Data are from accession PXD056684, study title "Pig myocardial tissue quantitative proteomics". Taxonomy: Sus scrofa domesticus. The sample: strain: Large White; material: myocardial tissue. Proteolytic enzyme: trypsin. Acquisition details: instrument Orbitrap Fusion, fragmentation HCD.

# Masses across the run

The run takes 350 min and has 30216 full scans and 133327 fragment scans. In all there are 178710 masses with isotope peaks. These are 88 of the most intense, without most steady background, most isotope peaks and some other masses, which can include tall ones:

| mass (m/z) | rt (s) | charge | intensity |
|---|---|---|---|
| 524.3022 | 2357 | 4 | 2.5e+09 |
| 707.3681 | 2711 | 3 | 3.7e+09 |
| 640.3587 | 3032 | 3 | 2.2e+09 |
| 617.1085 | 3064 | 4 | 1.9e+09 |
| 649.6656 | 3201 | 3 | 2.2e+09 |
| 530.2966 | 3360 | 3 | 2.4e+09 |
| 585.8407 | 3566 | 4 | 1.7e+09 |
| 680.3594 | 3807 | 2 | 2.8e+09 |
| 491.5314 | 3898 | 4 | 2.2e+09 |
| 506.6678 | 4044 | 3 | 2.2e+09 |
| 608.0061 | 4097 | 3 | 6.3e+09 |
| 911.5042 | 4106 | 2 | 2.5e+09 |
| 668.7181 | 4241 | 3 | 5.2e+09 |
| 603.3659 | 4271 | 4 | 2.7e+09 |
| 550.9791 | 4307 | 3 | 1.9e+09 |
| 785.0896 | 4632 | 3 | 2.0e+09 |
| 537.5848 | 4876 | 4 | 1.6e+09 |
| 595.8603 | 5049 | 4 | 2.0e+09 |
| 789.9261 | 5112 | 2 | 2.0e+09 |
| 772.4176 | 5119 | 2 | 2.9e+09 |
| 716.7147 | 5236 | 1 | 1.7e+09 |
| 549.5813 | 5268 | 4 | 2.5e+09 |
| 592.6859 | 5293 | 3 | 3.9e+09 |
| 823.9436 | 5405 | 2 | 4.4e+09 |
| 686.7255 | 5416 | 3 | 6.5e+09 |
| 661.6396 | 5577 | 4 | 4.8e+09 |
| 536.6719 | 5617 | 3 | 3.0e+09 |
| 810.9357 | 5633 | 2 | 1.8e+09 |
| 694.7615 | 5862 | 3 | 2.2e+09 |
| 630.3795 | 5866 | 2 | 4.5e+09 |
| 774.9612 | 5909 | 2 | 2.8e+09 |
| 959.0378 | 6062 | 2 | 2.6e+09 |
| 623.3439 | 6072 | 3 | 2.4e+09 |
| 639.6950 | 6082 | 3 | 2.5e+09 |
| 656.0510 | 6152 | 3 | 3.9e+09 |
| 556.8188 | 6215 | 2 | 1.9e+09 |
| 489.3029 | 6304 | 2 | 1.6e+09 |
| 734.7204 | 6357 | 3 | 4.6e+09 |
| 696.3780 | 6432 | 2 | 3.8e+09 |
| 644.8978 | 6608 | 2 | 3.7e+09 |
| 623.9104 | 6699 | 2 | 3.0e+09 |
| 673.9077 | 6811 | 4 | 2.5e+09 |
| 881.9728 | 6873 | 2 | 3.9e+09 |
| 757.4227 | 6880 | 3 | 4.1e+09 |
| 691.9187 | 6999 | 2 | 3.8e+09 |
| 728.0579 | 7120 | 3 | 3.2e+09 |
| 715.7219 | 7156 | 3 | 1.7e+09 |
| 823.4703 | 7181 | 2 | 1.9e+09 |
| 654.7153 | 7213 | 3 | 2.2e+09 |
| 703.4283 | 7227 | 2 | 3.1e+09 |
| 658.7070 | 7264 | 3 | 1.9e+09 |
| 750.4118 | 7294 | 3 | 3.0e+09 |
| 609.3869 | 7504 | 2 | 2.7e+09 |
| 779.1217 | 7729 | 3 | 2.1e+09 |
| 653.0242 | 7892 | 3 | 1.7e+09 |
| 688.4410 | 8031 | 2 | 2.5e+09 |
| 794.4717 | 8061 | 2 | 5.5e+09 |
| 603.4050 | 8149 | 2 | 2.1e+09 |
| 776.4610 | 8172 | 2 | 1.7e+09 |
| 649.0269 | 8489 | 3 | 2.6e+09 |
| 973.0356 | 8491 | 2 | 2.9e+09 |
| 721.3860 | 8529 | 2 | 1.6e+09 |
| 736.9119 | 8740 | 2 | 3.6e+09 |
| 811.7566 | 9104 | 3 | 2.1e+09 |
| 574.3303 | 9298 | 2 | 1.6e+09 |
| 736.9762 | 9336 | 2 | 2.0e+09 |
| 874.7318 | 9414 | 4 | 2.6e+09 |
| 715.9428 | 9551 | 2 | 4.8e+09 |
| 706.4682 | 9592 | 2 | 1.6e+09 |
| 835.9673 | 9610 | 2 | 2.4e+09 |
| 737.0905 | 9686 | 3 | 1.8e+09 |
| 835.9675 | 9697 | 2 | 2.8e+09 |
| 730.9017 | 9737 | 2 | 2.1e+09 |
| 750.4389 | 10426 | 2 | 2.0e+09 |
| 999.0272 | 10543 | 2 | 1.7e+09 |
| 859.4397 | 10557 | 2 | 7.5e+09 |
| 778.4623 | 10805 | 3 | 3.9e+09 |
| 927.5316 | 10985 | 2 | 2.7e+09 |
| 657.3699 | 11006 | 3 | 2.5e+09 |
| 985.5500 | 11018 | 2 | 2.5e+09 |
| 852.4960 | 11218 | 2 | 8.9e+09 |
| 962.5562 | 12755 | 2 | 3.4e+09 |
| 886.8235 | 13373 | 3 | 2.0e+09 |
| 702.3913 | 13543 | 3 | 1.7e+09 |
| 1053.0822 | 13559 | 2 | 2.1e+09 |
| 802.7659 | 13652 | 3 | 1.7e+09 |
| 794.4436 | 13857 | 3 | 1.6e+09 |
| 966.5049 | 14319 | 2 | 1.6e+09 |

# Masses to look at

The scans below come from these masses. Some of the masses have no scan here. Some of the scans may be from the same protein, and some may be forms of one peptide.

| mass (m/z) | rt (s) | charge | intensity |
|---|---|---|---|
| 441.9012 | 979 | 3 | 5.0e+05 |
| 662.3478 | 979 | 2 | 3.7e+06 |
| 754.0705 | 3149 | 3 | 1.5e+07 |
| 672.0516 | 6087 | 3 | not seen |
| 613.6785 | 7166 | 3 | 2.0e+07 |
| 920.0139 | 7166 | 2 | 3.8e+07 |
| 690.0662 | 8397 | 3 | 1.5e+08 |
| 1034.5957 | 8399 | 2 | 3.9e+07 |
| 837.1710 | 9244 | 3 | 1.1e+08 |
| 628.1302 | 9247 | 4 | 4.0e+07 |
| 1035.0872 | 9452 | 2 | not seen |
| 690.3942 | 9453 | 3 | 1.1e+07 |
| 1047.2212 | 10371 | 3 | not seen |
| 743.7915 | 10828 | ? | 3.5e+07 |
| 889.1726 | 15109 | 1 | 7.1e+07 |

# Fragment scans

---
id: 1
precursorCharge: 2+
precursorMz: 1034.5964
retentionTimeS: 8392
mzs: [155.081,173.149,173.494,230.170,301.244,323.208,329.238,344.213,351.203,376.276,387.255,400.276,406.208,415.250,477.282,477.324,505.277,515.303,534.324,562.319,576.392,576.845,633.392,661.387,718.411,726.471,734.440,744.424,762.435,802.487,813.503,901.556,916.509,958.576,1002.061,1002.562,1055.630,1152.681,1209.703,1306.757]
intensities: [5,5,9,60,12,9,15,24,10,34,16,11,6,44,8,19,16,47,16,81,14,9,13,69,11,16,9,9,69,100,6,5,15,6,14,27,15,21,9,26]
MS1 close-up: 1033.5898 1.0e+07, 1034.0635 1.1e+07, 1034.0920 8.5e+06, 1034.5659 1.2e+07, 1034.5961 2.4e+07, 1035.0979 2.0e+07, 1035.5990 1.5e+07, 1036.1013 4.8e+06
Proposed peptides:
1. [TMT6plex]-NAFVTPGPPGVPEVTK[TMT6plex] (confidence 99%)
Source protein: Titin (A0A8D1CN76)
Identified fragments: 155.08 -> int PG, 230.17 -> tag ion, 344.21 -> b1, 351.20 -> int PPGV, 376.28 -> y1, 387.26 -> a2, 406.21 -> int PGPPG, 415.25 -> b2, 477.32 -> y2, 505.28 -> int PGPPGV, 534.32 -> a3, 562.32 -> b3, 576.39 -> y3, 576.85 -> y9++, 633.39 -> a4, 661.39 -> b4, 734.44 -> a5, 744.42 -> b5-H2O, 762.44 -> b5, 802.49 -> y5, 901.56 -> y6, 916.51 -> b7, 958.58 -> y7, 1055.63 -> y8, 1152.68 -> y9, 1209.70 -> y10, 1306.76 -> y11

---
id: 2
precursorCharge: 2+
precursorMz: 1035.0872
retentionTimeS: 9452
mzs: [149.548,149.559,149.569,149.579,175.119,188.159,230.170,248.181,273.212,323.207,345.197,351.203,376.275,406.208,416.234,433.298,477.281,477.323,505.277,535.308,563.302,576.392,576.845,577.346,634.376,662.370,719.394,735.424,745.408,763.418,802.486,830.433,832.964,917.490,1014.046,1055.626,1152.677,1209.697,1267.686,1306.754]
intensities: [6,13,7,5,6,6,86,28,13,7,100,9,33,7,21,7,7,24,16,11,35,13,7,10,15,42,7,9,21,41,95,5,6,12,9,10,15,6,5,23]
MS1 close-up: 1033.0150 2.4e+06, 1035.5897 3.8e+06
Compared with scan 1, this peptide measures about 0.98 Da heavier. Recurring here: that scan's y2, y3, y5, y8, y9, y9++, y10 and y11. Shifted by that mass: that scan's b1 to 345.20, b2 to 416.23, b3 to 563.30, b4 to 662.37, b5 to 763.42.
Proposed peptides:
1. [TMT6plex]-N[Deamidated]AFVTPGPPGVPEVTK[TMT6plex] (confidence 99%)
Source protein: Titin (A0A8D1CN76)
Identified fragments: 230.17 -> tag ion, 345.20 -> b1, 351.20 -> int PPGV, 376.28 -> y1, 406.21 -> int PGPPG, 416.23 -> b2, 477.32 -> y2, 505.28 -> int PGPPGV, 535.31 -> a3, 563.30 -> b3, 576.39 -> y3, 576.85 -> y9++, 577.35 -> y9++ 13C, 634.38 -> a4, 662.37 -> b4, 735.42 -> a5, 745.41 -> b5-H2O, 763.42 -> b5, 802.49 -> y5, 917.49 -> b7, 1055.63 -> y8, 1152.68 -> y9, 1209.70 -> y10, 1267.69 -> b11, 1306.75 -> y11

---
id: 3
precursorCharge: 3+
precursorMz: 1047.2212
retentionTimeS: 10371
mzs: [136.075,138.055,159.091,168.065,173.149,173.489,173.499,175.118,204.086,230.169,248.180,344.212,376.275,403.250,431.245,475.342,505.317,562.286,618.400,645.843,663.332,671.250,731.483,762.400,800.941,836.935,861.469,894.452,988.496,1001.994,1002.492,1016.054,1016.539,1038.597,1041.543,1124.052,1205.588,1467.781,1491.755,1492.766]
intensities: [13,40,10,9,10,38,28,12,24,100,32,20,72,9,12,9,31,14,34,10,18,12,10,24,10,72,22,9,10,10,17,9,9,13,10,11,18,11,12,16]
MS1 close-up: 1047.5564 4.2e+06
Proposed peptides:
1. [TMT6plex]-NSMTVVWSRPVADGGSEVSGYILEK[TMT6plex] (confidence 99%)
Source protein: Titin (A0A8D1CN76)
Identified fragments: 136.08 -> Y immonium, 159.09 -> W immonium, 230.17 -> tag ion, 344.21 -> b1, 376.28 -> y1, 403.25 -> a2, 431.25 -> b2, 505.32 -> y2, 562.29 -> b3, 618.40 -> y3, 645.84 -> b9++, 663.33 -> b4, 731.48 -> y4, 762.40 -> b5, 836.94 -> b13++, 861.47 -> b6, 1001.99 -> b17++, 1002.49 -> b17++ 13C, 1038.60 -> y7, 1041.54 -> prec-NH3+++, 1467.78 -> y12

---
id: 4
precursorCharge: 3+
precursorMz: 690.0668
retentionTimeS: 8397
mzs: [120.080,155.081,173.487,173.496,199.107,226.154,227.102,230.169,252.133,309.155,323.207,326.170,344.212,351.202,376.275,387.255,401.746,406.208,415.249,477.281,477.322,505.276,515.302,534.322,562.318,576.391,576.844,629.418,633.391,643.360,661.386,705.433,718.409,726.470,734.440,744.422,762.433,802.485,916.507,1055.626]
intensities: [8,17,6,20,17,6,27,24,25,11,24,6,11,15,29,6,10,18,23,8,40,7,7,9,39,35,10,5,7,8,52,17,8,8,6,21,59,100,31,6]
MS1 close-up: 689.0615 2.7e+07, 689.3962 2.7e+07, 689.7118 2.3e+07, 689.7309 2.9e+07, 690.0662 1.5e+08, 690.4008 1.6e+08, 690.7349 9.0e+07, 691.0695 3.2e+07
The same neutral mass as scan 1, in a different charge state and at about the same time. Shared peaks include scan 1's b5, b7, y1, y2, y3, y5, y8 and y9++.
Proposed peptides:
1. [TMT6plex]-NAFVTPGPPGVPEVTK[TMT6plex] (confidence 99%)
Source protein: Titin (A0A8D1CN76)
Identified fragments: 120.08 -> F immonium, 155.08 -> int PG, 199.11 -> int TP, 227.10 -> int PE, 230.17 -> tag ion, 252.13 -> int PGP, 309.16 -> int GPPG, 326.17 -> int VPE, 344.21 -> b1, 351.20 -> int PPGV, 376.28 -> y1, 387.26 -> a2, 401.75 -> y5++, 406.21 -> int PGPPG, 415.25 -> b2, 477.32 -> y2, 505.28 -> int PGPPGV, 534.32 -> a3, 562.32 -> b3, 576.39 -> y3, 576.84 -> y9++, 633.39 -> a4, 661.39 -> b4, 705.43 -> y4, 734.44 -> a5, 744.42 -> b5-H2O, 762.43 -> b5, 802.49 -> y5, 916.51 -> b7, 1055.63 -> y8

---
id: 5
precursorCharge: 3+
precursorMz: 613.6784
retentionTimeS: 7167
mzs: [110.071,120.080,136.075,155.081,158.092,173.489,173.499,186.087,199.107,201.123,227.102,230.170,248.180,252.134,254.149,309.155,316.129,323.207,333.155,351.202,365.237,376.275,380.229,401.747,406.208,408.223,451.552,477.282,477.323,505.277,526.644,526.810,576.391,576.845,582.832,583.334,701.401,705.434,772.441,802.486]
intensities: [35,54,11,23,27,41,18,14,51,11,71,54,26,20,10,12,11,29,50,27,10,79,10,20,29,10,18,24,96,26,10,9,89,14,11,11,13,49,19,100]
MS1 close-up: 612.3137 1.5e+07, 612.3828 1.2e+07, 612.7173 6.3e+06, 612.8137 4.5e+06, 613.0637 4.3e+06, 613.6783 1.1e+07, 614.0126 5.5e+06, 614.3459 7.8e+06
Against scan 1, this peptide measures about 229.16 Da lighter. Shared peaks include that scan's y1, y2, y3, y5 and y9++. Shifted by that mass: scan 1's b2 to 186.09, b3 to 333.16.
Proposed peptides:
1. NAFVTPGPPGVPEVTK[TMT6plex] (confidence 99%)
Source protein: Titin (A0A8D1CN76)
Identified fragments: 120.08 -> F immonium, 155.08 -> int PG, 158.09 -> a2, 186.09 -> b2, 199.11 -> int TP, 201.12 -> int VT, 227.10 -> int PE, 230.17 -> tag ion, 252.13 -> int PGP, 254.15 -> int PGV, 309.16 -> int GPPG, 316.13 -> b3-NH3, 333.16 -> b3, 351.20 -> int PPGV, 376.28 -> y1, 401.75 -> y5++, 406.21 -> int PGPPG, 477.32 -> y2, 505.28 -> int PGPPGV, 576.39 -> y3, 576.85 -> y9++, 705.43 -> y4, 802.49 -> y5

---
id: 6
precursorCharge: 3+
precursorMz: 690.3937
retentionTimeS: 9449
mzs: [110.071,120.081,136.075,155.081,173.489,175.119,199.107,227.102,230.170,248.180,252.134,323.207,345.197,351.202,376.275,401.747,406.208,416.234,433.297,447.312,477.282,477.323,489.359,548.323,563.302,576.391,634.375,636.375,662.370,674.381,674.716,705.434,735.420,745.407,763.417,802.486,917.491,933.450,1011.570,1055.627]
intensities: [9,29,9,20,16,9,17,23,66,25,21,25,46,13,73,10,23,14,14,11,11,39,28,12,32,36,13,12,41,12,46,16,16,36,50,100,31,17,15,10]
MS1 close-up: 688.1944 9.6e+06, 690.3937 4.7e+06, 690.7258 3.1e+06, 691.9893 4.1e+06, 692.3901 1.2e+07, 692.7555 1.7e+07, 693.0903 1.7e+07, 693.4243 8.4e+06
The same neutral mass as scan 2, in a different charge state and at about the same time. The peaks in common include that scan's b4, b5, b7, y1, y2, y3, y5 and y8.
Proposed peptides:
1. [TMT6plex]-N[Deamidated]AFVTPGPPGVPEVTK[TMT6plex] (confidence 99%)
Source protein: Titin (A0A8D1CN76)
Identified fragments: 120.08 -> F immonium, 155.08 -> int PG, 199.11 -> int TP, 227.10 -> int PE, 230.17 -> tag ion, 252.13 -> int PGP, 345.20 -> b1, 351.20 -> int PPGV, 376.28 -> y1, 401.75 -> y5++, 406.21 -> int PGPPG, 416.23 -> b2, 477.32 -> y2, 563.30 -> b3, 576.39 -> y3, 634.38 -> a4, 662.37 -> b4, 705.43 -> y4, 735.42 -> a5, 745.41 -> b5-H2O, 763.42 -> b5, 802.49 -> y5, 917.49 -> b7, 1055.63 -> y8

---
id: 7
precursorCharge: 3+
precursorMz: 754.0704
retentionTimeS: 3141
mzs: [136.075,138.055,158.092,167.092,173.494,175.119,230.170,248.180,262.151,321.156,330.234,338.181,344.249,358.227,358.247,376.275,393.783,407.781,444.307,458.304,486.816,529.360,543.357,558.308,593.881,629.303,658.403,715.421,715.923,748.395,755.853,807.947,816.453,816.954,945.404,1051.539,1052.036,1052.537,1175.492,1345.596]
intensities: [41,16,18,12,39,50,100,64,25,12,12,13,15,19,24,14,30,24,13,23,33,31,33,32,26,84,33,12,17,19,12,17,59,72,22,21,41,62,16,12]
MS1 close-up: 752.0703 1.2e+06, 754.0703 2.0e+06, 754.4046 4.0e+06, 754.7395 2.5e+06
Proposed peptides:
1. [TMT6plex]-QK[TMT6plex]VTGLTENSDYQYR (confidence 99%)
Source protein: Titin (A0A8D1CN76)
Identified fragments: 136.08 -> Y immonium, 158.09 -> y1-NH3, 175.12 -> y1, 230.17 -> tag ion, 321.16 -> y2-NH3, 330.23 -> a1, 338.18 -> y2, 358.23 -> b1, 358.25 -> b2++, 407.78 -> b3++, 458.30 -> b4++, 486.82 -> b5++, 543.36 -> b6++, 593.88 -> b7++, 629.30 -> y4, 658.40 -> b8++, 715.42 -> b9++, 715.92 -> b9++ 13C, 748.40 -> prec-NH3+++, 807.95 -> b11-NH3++, 816.45 -> b11++, 816.95 -> b11++ 13C, 945.40 -> y7, 1175.49 -> y9, 1345.60 -> y11

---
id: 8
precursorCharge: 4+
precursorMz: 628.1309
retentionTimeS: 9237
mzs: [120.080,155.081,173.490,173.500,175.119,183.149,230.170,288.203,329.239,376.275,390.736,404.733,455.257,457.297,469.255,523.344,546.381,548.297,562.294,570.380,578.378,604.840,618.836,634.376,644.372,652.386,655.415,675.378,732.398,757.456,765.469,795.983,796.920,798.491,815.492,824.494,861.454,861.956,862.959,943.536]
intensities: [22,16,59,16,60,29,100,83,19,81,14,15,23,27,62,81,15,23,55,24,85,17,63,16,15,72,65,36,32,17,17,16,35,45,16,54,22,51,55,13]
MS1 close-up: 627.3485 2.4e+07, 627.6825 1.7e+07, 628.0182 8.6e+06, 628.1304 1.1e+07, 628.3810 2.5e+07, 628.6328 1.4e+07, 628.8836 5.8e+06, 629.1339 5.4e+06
Proposed peptides:
1. [TMT6plex]-VQILDK[TMT6plex]PGPPSGPIEFK[TMT6plex] (confidence 99%)
Source protein: Titin (A0A8D1CN76)
Identified fragments: 120.08 -> F immonium, 155.08 -> int PG, 230.17 -> tag ion, 329.24 -> b1, 376.28 -> y1, 457.30 -> b2, 523.34 -> y2, 570.38 -> b3, 578.38 -> b6++, 634.38 -> y3-H2O, 652.39 -> y3, 655.42 -> b8++, 765.47 -> y4, 795.98 -> b11++, 798.49 -> b5, 815.49 -> b12-H2O++, 824.49 -> b12++

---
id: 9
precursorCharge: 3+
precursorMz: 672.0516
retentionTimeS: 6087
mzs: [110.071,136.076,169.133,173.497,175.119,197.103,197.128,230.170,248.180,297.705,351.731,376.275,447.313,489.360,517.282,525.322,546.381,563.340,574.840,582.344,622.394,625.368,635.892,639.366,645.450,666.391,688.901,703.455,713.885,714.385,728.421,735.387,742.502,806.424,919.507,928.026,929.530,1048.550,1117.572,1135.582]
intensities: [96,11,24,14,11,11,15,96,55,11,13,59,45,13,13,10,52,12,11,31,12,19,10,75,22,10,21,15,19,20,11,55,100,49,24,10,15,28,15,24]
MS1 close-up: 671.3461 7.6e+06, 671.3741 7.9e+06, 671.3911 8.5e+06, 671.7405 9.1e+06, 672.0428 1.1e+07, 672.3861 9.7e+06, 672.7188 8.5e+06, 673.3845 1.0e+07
Proposed peptides:
1. [TMT6plex]-YGIGDALESHPVVAK[TMT6plex] (confidence 99%)
Source protein: Titin (A0A8D1CN76)
Identified fragments: 110.07 -> H immonium, 136.08 -> Y immonium, 169.13 -> int PV-CO, 197.13 -> int PV, 230.17 -> tag ion, 376.28 -> y1, 447.31 -> y2, 546.38 -> y3, 563.34 -> b3, 645.45 -> y4, 735.39 -> b5, 742.50 -> y5, 806.42 -> b6, 919.51 -> b7, 1048.55 -> b8, 1117.57 -> b9-H2O, 1135.58 -> b9

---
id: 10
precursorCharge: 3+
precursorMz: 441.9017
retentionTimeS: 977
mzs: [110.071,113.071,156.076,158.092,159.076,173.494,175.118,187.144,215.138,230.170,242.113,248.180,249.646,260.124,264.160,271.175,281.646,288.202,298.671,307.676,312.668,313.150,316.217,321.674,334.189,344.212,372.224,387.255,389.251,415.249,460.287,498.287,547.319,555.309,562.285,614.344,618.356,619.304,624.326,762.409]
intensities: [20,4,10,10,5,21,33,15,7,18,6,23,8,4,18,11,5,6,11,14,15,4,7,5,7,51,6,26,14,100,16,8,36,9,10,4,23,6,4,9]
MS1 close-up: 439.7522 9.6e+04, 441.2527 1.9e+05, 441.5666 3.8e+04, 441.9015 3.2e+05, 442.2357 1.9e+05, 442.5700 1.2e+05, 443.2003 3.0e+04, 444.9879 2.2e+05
Proposed peptides:
1. [TMT6plex]-NAM[Oxidation]GSASATIR (confidence 99%)
Source protein: Titin (A0A8D1CN76)
Identified fragments: 158.09 -> y1-NH3, 159.08 -> int SA, 175.12 -> y1, 187.14 -> int TI-CO, 215.14 -> int TI, 230.17 -> tag ion, 242.11 -> int SAT-H2O, 260.12 -> int SAT, 271.18 -> y2-NH3, 288.20 -> y2, 316.22 -> a1, 344.21 -> b1, 372.22 -> y3-NH3, 387.26 -> a2, 389.25 -> y3, 415.25 -> b2, 460.29 -> y4, 498.29 -> b3-CH4SO, 547.32 -> y5, 555.31 -> b4-CH4SO, 562.29 -> b3, 618.36 -> y6, 619.30 -> b4, 762.41 -> y8

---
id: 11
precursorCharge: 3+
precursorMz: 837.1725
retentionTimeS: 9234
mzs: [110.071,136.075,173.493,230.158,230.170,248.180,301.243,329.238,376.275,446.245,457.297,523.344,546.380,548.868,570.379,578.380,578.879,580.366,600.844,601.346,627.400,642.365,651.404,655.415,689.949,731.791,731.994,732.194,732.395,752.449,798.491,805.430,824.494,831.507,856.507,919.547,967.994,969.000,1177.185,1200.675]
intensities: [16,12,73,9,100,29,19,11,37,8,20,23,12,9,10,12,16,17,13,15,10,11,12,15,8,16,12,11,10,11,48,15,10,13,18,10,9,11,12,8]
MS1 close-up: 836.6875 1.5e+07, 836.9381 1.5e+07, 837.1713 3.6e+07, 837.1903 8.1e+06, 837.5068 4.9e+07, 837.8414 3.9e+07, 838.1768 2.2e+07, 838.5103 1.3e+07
Same neutral mass as scan 8, in a different charge state and at about the same time. The peaks in common include that scan's b2, b3, b5, b6++, b8++, b12++, y1 and y2.
Proposed peptides:
1. [TMT6plex]-VQILDK[TMT6plex]PGPPSGPIEFK[TMT6plex] (confidence 99%)
Source protein: Titin (A0A8D1CN76)
Identified fragments: 230.17 -> tag ion, 301.24 -> a1, 329.24 -> b1, 376.28 -> y1, 457.30 -> b2, 523.34 -> y2, 570.38 -> b3, 578.38 -> b6++, 578.88 -> b6++ 13C, 600.84 -> y9++, 601.35 -> y9++ 13C, 655.42 -> b8++, 798.49 -> b5, 824.49 -> b12++, 856.51 -> y12++, 919.55 -> y6, 1200.68 -> y9

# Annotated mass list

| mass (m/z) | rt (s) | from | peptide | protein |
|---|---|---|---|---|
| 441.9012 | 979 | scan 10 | [TMT6plex]-NAM[Oxidation]GSASATIR | Titin (A0A8D1CN76) |
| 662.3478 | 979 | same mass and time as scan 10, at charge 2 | [TMT6plex]-NAM[Oxidation]GSASATIR | Titin (A0A8D1CN76) |
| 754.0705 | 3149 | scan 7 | [TMT6plex]-QK[TMT6plex]VTGLTENSDYQYR | Titin (A0A8D1CN76) |
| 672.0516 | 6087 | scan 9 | [TMT6plex]-YGIGDALESHPVVAK[TMT6plex] | Titin (A0A8D1CN76) |
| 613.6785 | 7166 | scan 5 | NAFVTPGPPGVPEVTK[TMT6plex] | Titin (A0A8D1CN76) |
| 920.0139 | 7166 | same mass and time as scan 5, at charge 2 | NAFVTPGPPGVPEVTK[TMT6plex] | Titin (A0A8D1CN76) |
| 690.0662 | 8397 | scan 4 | [TMT6plex]-NAFVTPGPPGVPEVTK[TMT6plex] | Titin (A0A8D1CN76) |
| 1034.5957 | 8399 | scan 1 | [TMT6plex]-NAFVTPGPPGVPEVTK[TMT6plex] | Titin (A0A8D1CN76) |
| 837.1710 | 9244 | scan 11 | [TMT6plex]-VQILDK[TMT6plex]PGPPSGPIEFK[TMT6plex] | Titin (A0A8D1CN76) |
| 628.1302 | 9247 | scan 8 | [TMT6plex]-VQILDK[TMT6plex]PGPPSGPIEFK[TMT6plex] | Titin (A0A8D1CN76) |
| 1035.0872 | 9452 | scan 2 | [TMT6plex]-N[Deamidated]AFVTPGPPGVPEVTK[TMT6plex] | Titin (A0A8D1CN76) |
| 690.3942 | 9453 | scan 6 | [TMT6plex]-N[Deamidated]AFVTPGPPGVPEVTK[TMT6plex] | Titin (A0A8D1CN76) |
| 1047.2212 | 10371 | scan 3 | [TMT6plex]-NSMTVVWSRPVADGGSEVSGYILEK[TMT6plex] | Titin (A0A8D1CN76) |
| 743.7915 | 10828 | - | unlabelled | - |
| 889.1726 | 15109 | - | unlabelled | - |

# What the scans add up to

- Scans 1, 2, 3, 4, 5, 6, 7, 8, 9, 10 and 11: 6 peptides of Titin (A0A8D1CN76). These scans cover residues 20546-20573, 20643-20673, 20677-20701 and 20722-20736 of its 27023 residues.